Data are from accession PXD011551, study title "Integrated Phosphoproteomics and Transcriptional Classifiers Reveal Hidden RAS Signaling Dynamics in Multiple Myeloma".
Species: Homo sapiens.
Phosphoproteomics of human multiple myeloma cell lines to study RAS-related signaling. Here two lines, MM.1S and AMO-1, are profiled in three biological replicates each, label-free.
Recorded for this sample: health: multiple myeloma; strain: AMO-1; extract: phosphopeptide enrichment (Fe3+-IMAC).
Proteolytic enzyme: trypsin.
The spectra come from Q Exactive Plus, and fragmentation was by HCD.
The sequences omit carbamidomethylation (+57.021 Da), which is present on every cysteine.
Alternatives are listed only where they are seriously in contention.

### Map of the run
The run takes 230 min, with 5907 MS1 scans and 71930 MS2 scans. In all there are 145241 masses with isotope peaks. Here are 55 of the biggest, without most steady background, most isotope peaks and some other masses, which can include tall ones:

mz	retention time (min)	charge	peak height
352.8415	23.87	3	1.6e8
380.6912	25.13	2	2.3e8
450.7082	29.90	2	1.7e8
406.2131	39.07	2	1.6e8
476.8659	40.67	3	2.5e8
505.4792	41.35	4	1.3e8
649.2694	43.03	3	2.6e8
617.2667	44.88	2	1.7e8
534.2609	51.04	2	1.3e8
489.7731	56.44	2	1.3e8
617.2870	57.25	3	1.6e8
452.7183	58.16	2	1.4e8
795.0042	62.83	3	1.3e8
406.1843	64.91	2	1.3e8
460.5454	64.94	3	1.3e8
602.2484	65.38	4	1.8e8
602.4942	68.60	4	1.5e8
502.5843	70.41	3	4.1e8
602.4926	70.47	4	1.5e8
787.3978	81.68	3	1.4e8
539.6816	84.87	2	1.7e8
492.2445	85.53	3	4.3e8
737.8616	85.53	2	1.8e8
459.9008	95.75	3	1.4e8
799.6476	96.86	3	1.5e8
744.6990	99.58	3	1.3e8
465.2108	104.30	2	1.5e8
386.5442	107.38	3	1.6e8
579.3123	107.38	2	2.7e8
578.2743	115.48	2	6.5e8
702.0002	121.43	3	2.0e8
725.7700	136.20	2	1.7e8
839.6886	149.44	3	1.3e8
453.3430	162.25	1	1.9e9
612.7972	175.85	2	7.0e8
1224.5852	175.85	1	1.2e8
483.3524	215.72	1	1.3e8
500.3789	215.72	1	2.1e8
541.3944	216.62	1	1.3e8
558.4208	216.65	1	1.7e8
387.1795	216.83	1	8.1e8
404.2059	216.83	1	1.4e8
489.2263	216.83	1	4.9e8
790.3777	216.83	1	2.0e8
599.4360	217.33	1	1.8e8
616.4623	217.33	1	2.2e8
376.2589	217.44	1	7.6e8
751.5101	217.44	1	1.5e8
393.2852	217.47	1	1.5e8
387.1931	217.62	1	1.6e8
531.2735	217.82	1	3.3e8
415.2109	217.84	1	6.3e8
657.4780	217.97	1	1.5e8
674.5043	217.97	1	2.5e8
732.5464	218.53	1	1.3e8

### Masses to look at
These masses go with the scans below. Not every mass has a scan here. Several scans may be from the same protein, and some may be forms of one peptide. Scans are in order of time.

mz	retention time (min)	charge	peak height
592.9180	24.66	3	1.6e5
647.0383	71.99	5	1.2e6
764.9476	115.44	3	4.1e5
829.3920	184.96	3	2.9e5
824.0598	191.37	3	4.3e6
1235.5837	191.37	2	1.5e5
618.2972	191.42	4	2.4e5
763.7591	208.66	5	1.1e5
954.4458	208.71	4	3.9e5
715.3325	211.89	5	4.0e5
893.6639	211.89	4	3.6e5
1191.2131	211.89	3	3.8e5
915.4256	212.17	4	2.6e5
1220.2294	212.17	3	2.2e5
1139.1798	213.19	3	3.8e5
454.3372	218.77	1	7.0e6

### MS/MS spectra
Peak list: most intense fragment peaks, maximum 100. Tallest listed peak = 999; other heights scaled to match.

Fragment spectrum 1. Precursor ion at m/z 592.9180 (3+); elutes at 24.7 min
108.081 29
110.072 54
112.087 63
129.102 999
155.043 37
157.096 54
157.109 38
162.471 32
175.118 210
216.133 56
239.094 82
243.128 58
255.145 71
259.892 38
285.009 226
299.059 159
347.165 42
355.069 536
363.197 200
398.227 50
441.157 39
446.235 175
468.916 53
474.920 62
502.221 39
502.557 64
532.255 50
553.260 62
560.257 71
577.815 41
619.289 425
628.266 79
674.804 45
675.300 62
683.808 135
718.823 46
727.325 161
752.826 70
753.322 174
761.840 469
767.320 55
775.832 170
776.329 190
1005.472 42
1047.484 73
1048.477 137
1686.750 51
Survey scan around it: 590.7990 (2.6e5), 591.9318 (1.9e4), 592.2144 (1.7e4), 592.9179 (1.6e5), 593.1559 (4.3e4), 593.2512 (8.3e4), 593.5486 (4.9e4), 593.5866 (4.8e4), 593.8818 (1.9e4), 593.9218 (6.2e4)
Explained peaks:
mz,ion
175.118,y1
363.197,y3
446.235,y7++
532.255,y9++
619.289,y11++
683.808,y12++
727.325,y13++
157.096,b2
157.109,y1-H2O
674.804,y12-H2O++
675.300,y12-NH3++
761.840,y14-H3PO4++
752.826,b15-H3PO4++
129.102,a2
560.257,precursor-H3PO4+++
112.087,imm. R-NH3
Assignment: GVS(ph)SESSGDREKDSTR
Confidence: 90%
Not ruled out: GVSS(ph)ESSGDREKDSTR (prob. 10%)
The peaks do not settle the modification site.

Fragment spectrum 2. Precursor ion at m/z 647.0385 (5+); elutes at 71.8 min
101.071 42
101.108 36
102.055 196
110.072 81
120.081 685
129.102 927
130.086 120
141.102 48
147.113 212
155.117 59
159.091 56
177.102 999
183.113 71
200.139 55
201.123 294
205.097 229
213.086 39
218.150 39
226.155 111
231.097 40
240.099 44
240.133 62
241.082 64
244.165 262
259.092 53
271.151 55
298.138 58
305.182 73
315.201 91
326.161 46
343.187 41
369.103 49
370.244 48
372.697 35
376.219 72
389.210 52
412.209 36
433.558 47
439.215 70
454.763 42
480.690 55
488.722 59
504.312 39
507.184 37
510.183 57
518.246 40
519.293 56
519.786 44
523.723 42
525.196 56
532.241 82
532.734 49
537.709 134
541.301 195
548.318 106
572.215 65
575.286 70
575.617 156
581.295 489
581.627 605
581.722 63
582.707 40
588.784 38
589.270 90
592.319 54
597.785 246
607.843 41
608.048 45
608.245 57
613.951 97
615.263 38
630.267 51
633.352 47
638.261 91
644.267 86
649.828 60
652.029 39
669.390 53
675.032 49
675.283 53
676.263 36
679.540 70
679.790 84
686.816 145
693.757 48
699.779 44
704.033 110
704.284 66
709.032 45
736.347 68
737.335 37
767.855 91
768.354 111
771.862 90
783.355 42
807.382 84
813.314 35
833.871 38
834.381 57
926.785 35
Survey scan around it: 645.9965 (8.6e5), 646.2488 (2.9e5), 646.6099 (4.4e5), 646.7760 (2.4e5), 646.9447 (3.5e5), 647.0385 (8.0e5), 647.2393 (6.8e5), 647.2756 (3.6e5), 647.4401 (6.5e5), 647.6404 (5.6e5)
Explained peaks:
mz,ion
147.113,y1
244.165,y2
315.201,y3
541.301,y5
271.151,y5++
669.390,y6
592.319,y10++
649.828,y11++
433.558,y11+++
205.097,b2
129.102,y1-H2O
130.086,y1-NH3
226.155,y2-H2O
454.763,y8-H2O++
693.757,b12-H3PO4++
177.102,a2
298.138,internal-PEA
525.196,internal-EEEH
101.071,imm. Q
101.108,imm. K
102.055,imm. E
110.072,imm. H
120.081,imm. F
Assignment: GFEEEHKDS(ph)DDDS(ph)S(ph)DDEQEKKPEAPK
Confidence: 75%
Not ruled out: something unlisted (prob. 25%)

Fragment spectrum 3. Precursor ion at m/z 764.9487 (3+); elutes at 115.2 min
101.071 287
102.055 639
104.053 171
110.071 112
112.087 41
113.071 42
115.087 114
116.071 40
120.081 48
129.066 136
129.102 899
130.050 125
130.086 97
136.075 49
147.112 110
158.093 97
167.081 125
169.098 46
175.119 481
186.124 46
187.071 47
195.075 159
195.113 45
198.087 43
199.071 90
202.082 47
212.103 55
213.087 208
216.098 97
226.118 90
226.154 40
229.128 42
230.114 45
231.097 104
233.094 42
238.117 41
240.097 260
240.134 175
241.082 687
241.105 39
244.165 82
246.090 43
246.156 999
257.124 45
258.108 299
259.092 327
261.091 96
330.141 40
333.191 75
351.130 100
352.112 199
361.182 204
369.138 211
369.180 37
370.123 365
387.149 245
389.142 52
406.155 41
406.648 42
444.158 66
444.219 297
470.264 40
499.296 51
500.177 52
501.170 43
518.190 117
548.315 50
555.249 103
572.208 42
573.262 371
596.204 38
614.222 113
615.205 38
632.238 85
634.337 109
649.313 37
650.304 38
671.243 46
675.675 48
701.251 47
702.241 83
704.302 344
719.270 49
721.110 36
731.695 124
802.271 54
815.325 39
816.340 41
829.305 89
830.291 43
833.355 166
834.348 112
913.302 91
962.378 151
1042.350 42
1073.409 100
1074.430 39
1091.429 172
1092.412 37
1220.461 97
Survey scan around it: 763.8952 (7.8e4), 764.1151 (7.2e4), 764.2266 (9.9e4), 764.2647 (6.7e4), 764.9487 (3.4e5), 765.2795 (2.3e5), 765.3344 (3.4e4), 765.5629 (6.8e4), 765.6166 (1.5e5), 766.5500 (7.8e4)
Explained peaks:
mz,ion
175.119,y1
246.156,y2
361.182,y3
671.243,y5
802.271,y6
258.108,b2
387.149,b3
518.190,b4
632.238,b5
719.270,b6
158.093,y1-NH3
229.128,y2-NH3
444.219,y4-H3PO4
573.262,y5-H3PO4
704.302,y6-H3PO4
833.355,y7-H3PO4
913.302,y7-H2O
962.378,y8-H3PO4
1042.350,y8-H2O
1091.429,y9-H3PO4
1220.461,y10-H3PO4
240.097,b2-H2O
241.082,b2-NH3
369.138,b3-H2O
370.123,b3-NH3
500.177,b4-H2O
501.170,b4-NH3
614.222,b5-H2O
615.205,b5-NH3
701.251,b6-H2O
702.241,b6-NH3
829.305,b7-H2O
830.291,b7-NH3
101.071,a1
230.114,a2
187.071,internal-DA
198.087,internal-SQ-H2O
202.082,internal-NS
216.098,internal-SQ
231.097,internal-EE-CO
233.094,internal-EM-CO
246.090,internal-MN
257.124,internal-QQ
259.092,internal-EE
261.091,internal-EM
330.141,internal-NSQ
102.055,imm. E
104.053,imm. M
112.087,imm. R-NH3
Assignment: QEEMNSQQEEEEMET(ph)DAR
Confidence: 99%
Not ruled out: nothing close

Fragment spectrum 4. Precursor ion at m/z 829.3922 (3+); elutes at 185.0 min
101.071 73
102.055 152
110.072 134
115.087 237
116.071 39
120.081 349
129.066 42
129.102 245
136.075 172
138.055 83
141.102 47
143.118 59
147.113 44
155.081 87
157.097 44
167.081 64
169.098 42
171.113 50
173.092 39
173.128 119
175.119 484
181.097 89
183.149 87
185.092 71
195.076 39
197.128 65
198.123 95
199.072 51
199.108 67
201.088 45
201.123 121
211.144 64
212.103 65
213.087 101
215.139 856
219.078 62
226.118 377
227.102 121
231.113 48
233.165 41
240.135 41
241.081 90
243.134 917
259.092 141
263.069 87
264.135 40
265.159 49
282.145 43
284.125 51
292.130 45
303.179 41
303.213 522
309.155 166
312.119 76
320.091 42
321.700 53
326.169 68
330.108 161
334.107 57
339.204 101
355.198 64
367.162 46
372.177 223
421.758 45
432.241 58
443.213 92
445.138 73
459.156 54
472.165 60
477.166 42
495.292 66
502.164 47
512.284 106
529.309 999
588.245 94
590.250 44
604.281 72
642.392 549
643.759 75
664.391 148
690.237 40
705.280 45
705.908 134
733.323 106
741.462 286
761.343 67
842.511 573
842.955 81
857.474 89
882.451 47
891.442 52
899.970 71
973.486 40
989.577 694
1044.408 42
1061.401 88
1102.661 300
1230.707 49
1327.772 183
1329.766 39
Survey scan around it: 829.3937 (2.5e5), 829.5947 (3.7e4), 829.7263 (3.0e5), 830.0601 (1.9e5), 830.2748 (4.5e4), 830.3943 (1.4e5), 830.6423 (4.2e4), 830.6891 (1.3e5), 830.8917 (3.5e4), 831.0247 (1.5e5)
Explained peaks:
mz,ion
175.119,y1
303.213,y2
529.309,y4
265.159,y4++
642.392,y5
321.700,y5++
741.462,y6
842.511,y7
421.758,y7++
989.577,y8
495.292,y8++
1102.661,y9
1327.772,y11
664.391,y11++
891.442,y15++
243.134,b2
372.177,b3
443.213,b4
590.250,b5
705.280,b6
512.284,y4-NH3
705.908,y12-H3PO4++
899.970,y16-H3PO4++
973.486,y17-H3PO4++
1061.401,b10-H3PO4
215.139,a2
173.092,internal-EA-CO
173.128,internal-TV-CO
183.149,internal-LP-CO
198.123,internal-PQ-CO
199.108,internal-PE-CO
201.088,internal-EA
201.123,internal-TV
211.144,internal-LP
219.078,internal-AM(ox)
226.118,internal-PQ
227.102,internal-PE
241.081,internal-EE-H2O
259.092,internal-EE
263.069,internal-M(ox)D
320.091,internal-M(ox)DG
334.107,internal-AM(ox)D
339.204,internal-PQL
355.198,internal-PEK
477.166,internal-EEAM(ox)
101.071,imm. Q
102.055,imm. E
120.081,imm. F
Assignment: IEEAM(ox)DGSET(ph)PQLFTVLPEKR
Confidence: 98%
Not ruled out: nothing close

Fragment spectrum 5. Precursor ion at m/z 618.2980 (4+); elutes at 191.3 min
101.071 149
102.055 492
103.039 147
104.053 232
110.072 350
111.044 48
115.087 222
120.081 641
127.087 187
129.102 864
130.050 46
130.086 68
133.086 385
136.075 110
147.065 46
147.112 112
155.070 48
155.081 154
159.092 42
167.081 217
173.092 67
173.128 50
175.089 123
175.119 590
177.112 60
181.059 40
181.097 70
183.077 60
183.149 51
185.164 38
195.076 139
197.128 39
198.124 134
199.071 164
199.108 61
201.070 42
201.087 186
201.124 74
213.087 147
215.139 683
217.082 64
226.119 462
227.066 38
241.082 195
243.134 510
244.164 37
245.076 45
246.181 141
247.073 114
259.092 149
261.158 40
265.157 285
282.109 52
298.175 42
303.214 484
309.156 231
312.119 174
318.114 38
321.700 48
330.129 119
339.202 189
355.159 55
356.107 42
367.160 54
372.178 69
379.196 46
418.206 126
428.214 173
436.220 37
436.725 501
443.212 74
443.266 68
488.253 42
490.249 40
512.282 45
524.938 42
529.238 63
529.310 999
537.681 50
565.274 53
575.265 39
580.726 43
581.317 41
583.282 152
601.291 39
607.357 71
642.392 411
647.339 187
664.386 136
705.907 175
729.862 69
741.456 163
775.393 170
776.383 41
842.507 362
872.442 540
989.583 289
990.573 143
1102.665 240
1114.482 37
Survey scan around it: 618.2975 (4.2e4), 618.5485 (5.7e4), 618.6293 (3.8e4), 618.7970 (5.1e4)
Relative to scan 4, the neutral mass is about 15.99 Da lighter. The peaks in common include that scan's y4++, y5, y5++, y6, y7, y8, y9 and y11++.
Explained peaks:
mz,ion
175.119,y1
303.214,y2
529.310,y4
265.157,y4++
642.392,y5
321.700,y5++
741.456,y6
842.507,y7
989.583,y8
1102.665,y9
664.386,y11++
443.266,y11+++
243.134,b2
372.178,b3
443.212,b4
512.282,y4-NH3
607.357,y10-NH3++
705.907,y12-H3PO4++
215.139,a2
312.119,internal-EEA-H2O
318.114,internal-AMD
330.129,internal-EEA
339.202,internal-PQL
101.071,imm. Q
102.055,imm. E
104.053,imm. M
120.081,imm. F
Assignment: IEEAMDGSET(ph)PQLFTVLPEKR
Confidence: 95%
Not ruled out: nothing close

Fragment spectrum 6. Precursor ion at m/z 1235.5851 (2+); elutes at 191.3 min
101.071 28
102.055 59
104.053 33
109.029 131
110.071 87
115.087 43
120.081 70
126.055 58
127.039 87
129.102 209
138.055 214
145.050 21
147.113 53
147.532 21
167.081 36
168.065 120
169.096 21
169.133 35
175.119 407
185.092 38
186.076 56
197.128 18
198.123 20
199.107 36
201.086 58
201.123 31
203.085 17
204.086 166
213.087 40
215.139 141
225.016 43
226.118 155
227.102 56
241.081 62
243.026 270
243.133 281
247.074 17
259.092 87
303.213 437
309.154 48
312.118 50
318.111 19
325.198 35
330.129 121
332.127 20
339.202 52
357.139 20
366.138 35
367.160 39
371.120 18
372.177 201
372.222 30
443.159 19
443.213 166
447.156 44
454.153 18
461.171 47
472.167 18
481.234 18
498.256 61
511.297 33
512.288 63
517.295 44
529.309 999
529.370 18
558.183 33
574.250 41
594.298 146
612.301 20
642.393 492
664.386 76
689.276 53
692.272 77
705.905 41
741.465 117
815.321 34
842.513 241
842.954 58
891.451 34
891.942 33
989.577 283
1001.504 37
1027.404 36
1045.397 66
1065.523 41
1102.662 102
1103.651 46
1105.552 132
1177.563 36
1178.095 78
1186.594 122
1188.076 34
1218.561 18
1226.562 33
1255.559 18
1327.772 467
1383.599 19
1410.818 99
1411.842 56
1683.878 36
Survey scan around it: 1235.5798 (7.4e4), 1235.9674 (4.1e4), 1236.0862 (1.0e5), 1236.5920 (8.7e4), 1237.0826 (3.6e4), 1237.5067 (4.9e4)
The same neutral mass as scan 5, at another charge and at about the same time. The peaks in common include that scan's y2, y4, y5, y6, y7, y8, y9 and y11++.
Explained peaks:
mz,ion
175.119,y1
303.213,y2
529.309,y4
642.393,y5
741.465,y6
842.513,y7
989.577,y8
1102.662,y9
1327.772,y11
664.386,y11++
891.451,y15++
243.133,b2
372.177,b3
443.213,b4
574.250,b5
689.276,b6
511.297,y4-H2O
1410.818,y12-H3PO4
705.905,y12-H3PO4++
1065.523,y19-H3PO4++
815.321,b8-H2O
1383.599,b13-H3PO4
215.139,a2
1186.594,precursor-H3PO4++
198.123,internal-PQ-CO
199.107,internal-PE-CO
201.086,internal-EA
201.123,internal-TV
203.085,internal-AM
226.118,internal-PQ
227.102,internal-PE
241.081,internal-EE-H2O
247.074,internal-MD
259.092,internal-EE
312.118,internal-EEA-H2O
318.111,internal-AMD
330.129,internal-EEA
332.127,internal-EAM
339.202,internal-PQL
447.156,internal-EAMD
461.171,internal-EEAM
101.071,imm. Q
102.055,imm. E
104.053,imm. M
120.081,imm. F
Assignment: IEEAMDGSET(ph)PQLFTVLPEKR
Confidence: 99%
Not ruled out: nothing close

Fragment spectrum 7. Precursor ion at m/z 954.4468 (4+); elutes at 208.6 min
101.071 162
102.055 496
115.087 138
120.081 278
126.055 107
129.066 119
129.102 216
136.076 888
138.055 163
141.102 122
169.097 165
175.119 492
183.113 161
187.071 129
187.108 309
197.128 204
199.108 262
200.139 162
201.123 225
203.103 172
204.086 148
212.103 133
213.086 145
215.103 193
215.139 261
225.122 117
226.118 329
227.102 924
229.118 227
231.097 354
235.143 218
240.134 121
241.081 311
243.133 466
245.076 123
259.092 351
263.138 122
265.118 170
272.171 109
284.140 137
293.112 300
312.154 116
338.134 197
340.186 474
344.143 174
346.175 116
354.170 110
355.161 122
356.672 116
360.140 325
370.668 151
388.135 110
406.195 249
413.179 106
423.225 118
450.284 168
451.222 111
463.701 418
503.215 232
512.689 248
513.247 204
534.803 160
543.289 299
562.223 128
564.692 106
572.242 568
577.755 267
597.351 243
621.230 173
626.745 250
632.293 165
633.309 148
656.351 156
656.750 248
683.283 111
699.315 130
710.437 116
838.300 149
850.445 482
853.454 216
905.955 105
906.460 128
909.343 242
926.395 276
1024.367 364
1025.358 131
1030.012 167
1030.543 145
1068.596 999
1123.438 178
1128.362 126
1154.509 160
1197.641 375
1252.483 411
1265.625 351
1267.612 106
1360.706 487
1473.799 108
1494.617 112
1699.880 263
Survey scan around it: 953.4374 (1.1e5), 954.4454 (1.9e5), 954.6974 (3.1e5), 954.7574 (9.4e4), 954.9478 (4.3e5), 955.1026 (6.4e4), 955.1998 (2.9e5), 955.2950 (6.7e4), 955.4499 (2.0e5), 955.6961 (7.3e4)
Explained peaks:
mz,ion
175.119,y1
450.284,y3
597.351,y4
710.437,y5
1068.596,y8
534.803,y8++
1197.641,y9
1360.706,y10
1473.799,y11
1699.880,y13
850.445,y13++
1030.012,y16++
503.215,b5
838.300,b8
909.343,b9
1024.367,b10
512.689,b10++
1123.438,b11
562.223,b11++
1252.483,b12
626.745,b12++
683.283,b13++
1494.617,b14
905.955,y14-H2O++
906.460,y14-NH3++
572.242,b6-H3PO4
370.668,b8-H3PO4++
926.395,b10-H3PO4
463.701,b10-H3PO4++
1154.509,b12-H3PO4
577.755,b12-H3PO4++
141.102,internal-PA-CO
169.097,internal-PA
183.113,internal-VT-H2O
187.071,internal-AD
187.108,internal-DV-CO
199.108,internal-EP-CO
201.123,internal-VT
203.103,internal-TE-CO
212.103,internal-PN
213.086,internal-TE-H2O
215.103,internal-DV
215.139,internal-EI-CO
225.122,internal-EI-H2O
227.102,internal-EP
229.118,internal-VE
231.097,internal-TE
235.143,internal-YV-CO
240.134,internal-PAA
241.081,internal-EE-H2O
243.133,internal-EI
259.092,internal-EE
263.138,internal-YV
265.118,internal-EY-CO
293.112,internal-EY
340.186,internal-PEI
344.143,internal-DVE
355.161,internal-PAAD
360.140,internal-TEE
406.195,internal-IEY
632.293,internal-PEIYE
102.055,imm. E
120.081,imm. F
136.076,imm. Y
Assignment: SRGSDS(ph)PAADVEIEYVTEEPEIYEPNFIFFKR
Confidence: 90%
Not ruled out: nothing close

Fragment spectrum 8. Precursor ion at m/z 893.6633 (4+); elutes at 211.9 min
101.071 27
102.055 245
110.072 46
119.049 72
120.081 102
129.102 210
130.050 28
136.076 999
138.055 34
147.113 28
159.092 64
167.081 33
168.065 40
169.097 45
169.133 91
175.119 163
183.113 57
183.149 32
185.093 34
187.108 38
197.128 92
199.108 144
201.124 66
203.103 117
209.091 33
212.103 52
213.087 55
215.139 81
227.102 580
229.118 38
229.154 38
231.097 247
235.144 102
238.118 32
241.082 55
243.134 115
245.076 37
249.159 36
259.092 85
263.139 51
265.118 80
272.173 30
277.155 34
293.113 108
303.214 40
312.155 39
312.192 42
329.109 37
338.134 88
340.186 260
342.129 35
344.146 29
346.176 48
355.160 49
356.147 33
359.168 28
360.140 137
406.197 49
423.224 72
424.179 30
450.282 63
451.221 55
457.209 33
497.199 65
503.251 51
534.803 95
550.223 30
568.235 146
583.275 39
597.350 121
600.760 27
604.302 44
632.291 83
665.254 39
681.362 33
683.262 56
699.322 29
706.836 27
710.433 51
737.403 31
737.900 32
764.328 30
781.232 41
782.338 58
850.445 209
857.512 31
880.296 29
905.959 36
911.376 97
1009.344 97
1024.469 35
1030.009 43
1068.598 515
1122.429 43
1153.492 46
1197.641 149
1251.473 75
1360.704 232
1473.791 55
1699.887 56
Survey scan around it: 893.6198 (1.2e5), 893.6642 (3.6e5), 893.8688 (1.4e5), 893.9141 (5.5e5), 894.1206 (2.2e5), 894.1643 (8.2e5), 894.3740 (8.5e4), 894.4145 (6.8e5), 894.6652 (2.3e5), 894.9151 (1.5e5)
Compared with scan 7, the neutral mass is about 243.13 Da lighter. Recurring here: that scan's y8, y8++, y9, y10, y11, y13, y13++ and y16++. Shifted by that mass: that scan's b10 to 781.232 (b8 here), b11 to 880.296 (b9 here), b12 to 1009.344 (b10 here), b14 to 1251.473 (b12 here).
Explained peaks:
mz,ion
175.119,y1
303.214,y2
450.282,y3
597.350,y4
710.433,y5
857.512,y6
1068.598,y8
534.803,y8++
1197.641,y9
1360.704,y10
1473.791,y11
737.403,y11++
1699.887,y13
850.445,y13++
1030.009,y16++
781.232,b8
880.296,b9
1009.344,b10
1122.429,b11
1251.473,b12
905.959,y14-H2O++
329.109,b4-H3PO4
497.199,b6-H3PO4
568.235,b7-H3PO4
683.262,b8-H3PO4
782.338,b9-H3PO4
911.376,b10-H3PO4
1024.469,b11-H3PO4
1153.492,b12-H3PO4
169.097,internal-PA
183.113,internal-VT-H2O
199.108,internal-EP-CO
201.124,internal-VT
203.103,internal-TE-CO
209.091,internal-EP-H2O
212.103,internal-PN
213.087,internal-TE-H2O
215.139,internal-EI-CO
227.102,internal-EP
229.118,internal-VE
231.097,internal-TE
235.144,internal-YV-CO
241.082,internal-EE-H2O
243.134,internal-EI
249.159,internal-IY-CO
259.092,internal-EE
263.139,internal-YV
265.118,internal-EY-CO
277.155,internal-IY
293.113,internal-EY
338.134,internal-EEP-H2O
340.186,internal-PEI
342.129,internal-TEE-H2O
344.146,internal-DVE
355.160,internal-PAAD
356.147,internal-EEP
359.168,internal-PNF
360.140,internal-TEE
406.197,internal-IEY
503.251,internal-PEIY
583.275,internal-PAADVE
632.291,internal-PEIYE
102.055,imm. E
120.081,imm. F
136.076,imm. Y
737.900,y11++ isotope
Assignment: GSDS(ph)PAADVEIEYVTEEPEIYEPNFIFFKR
Confidence: 90%
Not ruled out: GS(ph)DSPAADVEIEYVTEEPEIYEPNFIFFKR (prob. 10%)
The peaks do not settle the modification site.

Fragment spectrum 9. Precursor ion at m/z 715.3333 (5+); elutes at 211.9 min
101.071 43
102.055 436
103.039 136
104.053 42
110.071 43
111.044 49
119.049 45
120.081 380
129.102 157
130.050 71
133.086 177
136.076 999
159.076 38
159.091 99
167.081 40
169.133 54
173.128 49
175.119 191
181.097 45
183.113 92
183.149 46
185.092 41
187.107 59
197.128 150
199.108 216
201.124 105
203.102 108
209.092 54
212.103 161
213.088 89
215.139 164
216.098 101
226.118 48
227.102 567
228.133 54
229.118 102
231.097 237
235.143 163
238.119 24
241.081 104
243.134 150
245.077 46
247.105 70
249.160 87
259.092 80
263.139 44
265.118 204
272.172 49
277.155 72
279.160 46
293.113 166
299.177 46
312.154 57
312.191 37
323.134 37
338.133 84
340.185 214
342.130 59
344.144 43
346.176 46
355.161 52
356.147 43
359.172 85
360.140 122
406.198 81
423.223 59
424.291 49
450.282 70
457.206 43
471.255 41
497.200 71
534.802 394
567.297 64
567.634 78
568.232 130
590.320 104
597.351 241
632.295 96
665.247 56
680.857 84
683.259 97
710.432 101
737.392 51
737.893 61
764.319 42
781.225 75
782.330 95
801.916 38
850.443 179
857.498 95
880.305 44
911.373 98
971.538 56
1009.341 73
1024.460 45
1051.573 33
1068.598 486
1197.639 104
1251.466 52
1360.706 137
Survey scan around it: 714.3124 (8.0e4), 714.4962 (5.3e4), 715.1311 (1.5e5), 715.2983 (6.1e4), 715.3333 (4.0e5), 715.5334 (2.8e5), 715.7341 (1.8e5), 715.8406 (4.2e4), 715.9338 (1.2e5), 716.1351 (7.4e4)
Explained peaks:
mz,ion
175.119,y1
450.282,y3
597.351,y4
299.177,y4++
710.432,y5
857.498,y6
971.538,y7
1068.598,y8
534.802,y8++
1197.639,y9
1360.706,y10
680.857,y10++
737.392,y11++
801.916,y12++
850.443,y13++
567.297,y13+++
781.225,b8
880.305,b9
1009.341,b10
1251.466,b12
1051.573,y8-NH3
590.320,y9-H2O++
497.200,b6-H3PO4
568.232,b7-H3PO4
683.259,b8-H3PO4
782.330,b9-H3PO4
911.373,b10-H3PO4
1024.460,b11-H3PO4
173.128,internal-VT-CO
183.113,internal-VT-H2O
199.108,internal-EP-CO
201.124,internal-VT
203.102,internal-TE-CO
209.092,internal-EP-H2O
212.103,internal-PN
213.088,internal-TE-H2O
215.139,internal-EI-CO
227.102,internal-EP
229.118,internal-VE
231.097,internal-TE
235.143,internal-YV-CO
241.081,internal-EE-H2O
243.134,internal-EI
249.160,internal-IY-CO
259.092,internal-EE
263.139,internal-YV
265.118,internal-EY-CO
277.155,internal-IY
293.113,internal-EY
338.133,internal-EEP-H2O
340.185,internal-PEI
342.130,internal-TEE-H2O
344.144,internal-DVE
355.161,internal-PAAD
356.147,internal-EEP
359.172,internal-PNF
360.140,internal-TEE
406.198,internal-IEY
632.295,internal-PEIYE
102.055,imm. E
120.081,imm. F
136.076,imm. Y
567.634,y13+++ isotope
737.893,y11++ isotope
Assignment: GSDS(ph)PAADVEIEYVTEEPEIYEPNFIFFKR isolated at M+1
Confidence: 90%
Not ruled out: GS(ph)DSPAADVEIEYVTEEPEIYEPNFIFFKR isolated at M+1 (prob. 10%)
The peaks do not settle the modification site.

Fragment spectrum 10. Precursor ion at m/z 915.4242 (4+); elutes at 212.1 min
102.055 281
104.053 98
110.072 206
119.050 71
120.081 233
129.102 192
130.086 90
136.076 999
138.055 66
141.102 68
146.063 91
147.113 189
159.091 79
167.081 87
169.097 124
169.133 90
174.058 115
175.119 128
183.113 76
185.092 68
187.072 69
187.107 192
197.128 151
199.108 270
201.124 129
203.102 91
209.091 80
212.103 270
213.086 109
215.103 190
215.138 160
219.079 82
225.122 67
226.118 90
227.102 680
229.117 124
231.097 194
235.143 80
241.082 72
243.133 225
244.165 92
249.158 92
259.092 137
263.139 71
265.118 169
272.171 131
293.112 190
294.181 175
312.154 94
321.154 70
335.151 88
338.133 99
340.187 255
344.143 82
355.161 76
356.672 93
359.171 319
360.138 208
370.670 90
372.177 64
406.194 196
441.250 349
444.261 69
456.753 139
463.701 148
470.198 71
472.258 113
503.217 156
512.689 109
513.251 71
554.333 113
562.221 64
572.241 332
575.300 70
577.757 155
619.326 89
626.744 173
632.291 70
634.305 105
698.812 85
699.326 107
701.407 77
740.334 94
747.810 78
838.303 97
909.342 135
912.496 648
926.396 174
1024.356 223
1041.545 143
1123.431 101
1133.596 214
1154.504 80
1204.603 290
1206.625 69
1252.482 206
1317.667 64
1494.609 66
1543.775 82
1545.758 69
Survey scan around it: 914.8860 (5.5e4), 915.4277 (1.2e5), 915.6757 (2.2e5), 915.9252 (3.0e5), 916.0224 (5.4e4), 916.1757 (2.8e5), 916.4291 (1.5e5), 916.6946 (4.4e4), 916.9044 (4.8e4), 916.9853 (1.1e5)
Compared with scan 7, the neutral mass is about 156.09 Da lighter. Shared peaks include scan 7's b9, b10, b10++, b11, b11++, b12, b12++ and b14. Shifted by that mass, divided by the ion's charge: that scan's y4 to 441.250 (y3 here), y5 to 554.333 (y4 here), y8 to 912.496 (y7 here), y8++ to 456.753 (y7++ here), y9 to 1041.545 (y8 here).
Explained peaks:
mz,ion
147.113,y1
294.181,y2
441.250,y3
554.333,y4
701.407,y5
912.496,y7
456.753,y7++
1041.545,y8
1204.603,y9
1317.667,y10
1543.775,y12
503.217,b5
838.303,b8
909.342,b9
1024.356,b10
512.689,b10++
1123.431,b11
562.221,b11++
1252.482,b12
626.744,b12++
1494.609,b14
747.810,b14++
129.102,y1-H2O
130.086,y1-NH3
572.241,b6-H3PO4
335.151,b7-H3PO4++
740.334,b8-H3PO4
370.670,b8-H3PO4++
406.194,b9-H3PO4++
926.396,b10-H3PO4
463.701,b10-H3PO4++
1154.504,b12-H3PO4
577.757,b12-H3PO4++
634.305,b13-H3PO4++
698.812,b14-H3PO4++
141.102,internal-PA-CO
169.097,internal-PA
183.113,internal-VT-H2O
187.072,internal-AD
187.107,internal-DV-CO
199.108,internal-EP-CO
201.124,internal-VT
203.102,internal-TE-CO
209.091,internal-EP-H2O
212.103,internal-PN
213.086,internal-TE-H2O
215.103,internal-DV
215.138,internal-EI-CO
225.122,internal-EI-H2O
227.102,internal-EP
229.117,internal-VE
231.097,internal-TE
235.143,internal-YV-CO
241.082,internal-EE-H2O
243.133,internal-EI
259.092,internal-EE
263.139,internal-YV
265.118,internal-EY-CO
293.112,internal-EY
340.187,internal-PEI
344.143,internal-DVE
355.161,internal-PAAD
359.171,internal-PNF
360.138,internal-TEE
372.177,internal-EIE
472.258,internal-PNFI
619.326,internal-PNFIF
632.291,internal-PEIYE
102.055,imm. E
120.081,imm. F
136.076,imm. Y
Assignment: SRGSDS(ph)PAADVEIEYVTEEPEIYEPNFIFFK
Confidence: 85%
Not ruled out: something unlisted (prob. 15%)

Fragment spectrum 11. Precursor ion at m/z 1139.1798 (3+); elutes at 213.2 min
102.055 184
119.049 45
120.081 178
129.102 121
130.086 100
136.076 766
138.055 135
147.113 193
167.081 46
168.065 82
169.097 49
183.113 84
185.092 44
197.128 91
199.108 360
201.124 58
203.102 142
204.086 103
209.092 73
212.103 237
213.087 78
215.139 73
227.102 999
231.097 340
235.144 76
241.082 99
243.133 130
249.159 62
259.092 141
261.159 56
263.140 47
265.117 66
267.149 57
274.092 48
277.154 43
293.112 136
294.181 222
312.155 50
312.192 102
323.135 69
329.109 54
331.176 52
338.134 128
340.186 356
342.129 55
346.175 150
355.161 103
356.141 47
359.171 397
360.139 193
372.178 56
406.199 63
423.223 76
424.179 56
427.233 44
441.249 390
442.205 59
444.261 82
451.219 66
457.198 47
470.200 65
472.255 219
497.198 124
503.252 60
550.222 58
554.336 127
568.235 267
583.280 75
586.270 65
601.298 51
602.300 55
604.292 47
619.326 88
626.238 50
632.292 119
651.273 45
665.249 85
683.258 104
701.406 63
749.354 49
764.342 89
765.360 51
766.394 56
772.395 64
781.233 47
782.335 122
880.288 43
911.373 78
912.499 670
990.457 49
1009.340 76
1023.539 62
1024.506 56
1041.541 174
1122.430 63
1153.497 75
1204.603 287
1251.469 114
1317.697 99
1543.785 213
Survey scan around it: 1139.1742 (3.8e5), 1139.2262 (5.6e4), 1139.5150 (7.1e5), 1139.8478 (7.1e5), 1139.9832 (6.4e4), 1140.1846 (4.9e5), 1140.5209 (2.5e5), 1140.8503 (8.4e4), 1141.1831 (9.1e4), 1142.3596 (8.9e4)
Against scan 8, the neutral mass is about 156.11 Da lighter. Shared peaks include that scan's b8, b10, b11 and b12. Shifted by that mass: that scan's y2 to 147.113 (y1 here), y3 to 294.181 (y2 here), y4 to 441.249 (y3 here), y5 to 554.336 (y4 here), y6 to 701.406 (y5 here).
Explained peaks:
mz,ion
147.113,y1
294.181,y2
441.249,y3
554.336,y4
701.406,y5
912.499,y7
1041.541,y8
1204.603,y9
1317.697,y10
1543.785,y12
772.395,y12++
781.233,b8
1009.340,b10
1122.430,b11
1251.469,b12
129.102,y1-H2O
130.086,y1-NH3
277.154,y2-NH3
1023.539,y8-H2O
1024.506,y8-NH3
329.109,b4-H3PO4
497.198,b6-H3PO4
568.235,b7-H3PO4
683.258,b8-H3PO4
782.335,b9-H3PO4
911.373,b10-H3PO4
1153.497,b12-H3PO4
340.186,internal-PEI
342.129,internal-TEE-H2O
355.161,internal-PAAD
359.171,internal-PNF
360.139,internal-TEE
372.178,internal-EIE
406.199,internal-IEY
472.255,internal-PNFI
503.252,internal-PEIY
619.326,internal-PNFIF
632.292,internal-PEIYE
766.394,internal-PNFIFF
102.055,imm. E
120.081,imm. F
136.076,imm. Y
Assignment: GSDS(ph)PAADVEIEYVTEEPEIYEPNFIFFK
Confidence: 90%
Not ruled out: GS(ph)DSPAADVEIEYVTEEPEIYEPNFIFFK (prob. 10%)
The peaks do not settle the modification site.

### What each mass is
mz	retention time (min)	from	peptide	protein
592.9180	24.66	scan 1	GVS(ph)SESSGDREKDSTR (site uncertain)	SF3B2
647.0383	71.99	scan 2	GFEEEHKDS(ph)DDDS(ph)S(ph)DDEQEKKPEAPK (uncertain)	SF3B2, if the peptide is right
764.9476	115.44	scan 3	QEEMNSQQEEEEMET(ph)DAR	SF3B2
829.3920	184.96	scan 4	IEEAM(ox)DGSET(ph)PQLFTVLPEKR	SF3B2
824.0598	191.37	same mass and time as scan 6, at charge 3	IEEAMDGSET(ph)PQLFTVLPEKR	SF3B2
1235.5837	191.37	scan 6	IEEAMDGSET(ph)PQLFTVLPEKR	SF3B2
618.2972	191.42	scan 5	IEEAMDGSET(ph)PQLFTVLPEKR	SF3B2
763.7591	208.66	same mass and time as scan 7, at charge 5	SRGSDS(ph)PAADVEIEYVTEEPEIYEPNFIFFKR	SF3B2
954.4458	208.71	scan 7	SRGSDS(ph)PAADVEIEYVTEEPEIYEPNFIFFKR	SF3B2
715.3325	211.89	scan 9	GSDS(ph)PAADVEIEYVTEEPEIYEPNFIFFKR isolated at M+1 (site uncertain)	SF3B2
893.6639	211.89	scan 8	GSDS(ph)PAADVEIEYVTEEPEIYEPNFIFFKR (site uncertain)	SF3B2
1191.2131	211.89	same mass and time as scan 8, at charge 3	GSDS(ph)PAADVEIEYVTEEPEIYEPNFIFFKR (site uncertain)	SF3B2
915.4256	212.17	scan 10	SRGSDS(ph)PAADVEIEYVTEEPEIYEPNFIFFK	SF3B2
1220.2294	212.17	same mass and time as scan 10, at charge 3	SRGSDS(ph)PAADVEIEYVTEEPEIYEPNFIFFK	SF3B2
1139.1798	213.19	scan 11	GSDS(ph)PAADVEIEYVTEEPEIYEPNFIFFK (site uncertain)	SF3B2
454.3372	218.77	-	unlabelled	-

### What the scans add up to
- Scans 1, 3, 4, 5, 6, 7, 8, 9, 10 and 11: 7 peptides of Splicing factor 3B subunit 2 (SF3B2, Q13435). These scans cover residues 284-301, 341-388 and 771-791 of its 895 residues. Scan 2 may belong here too.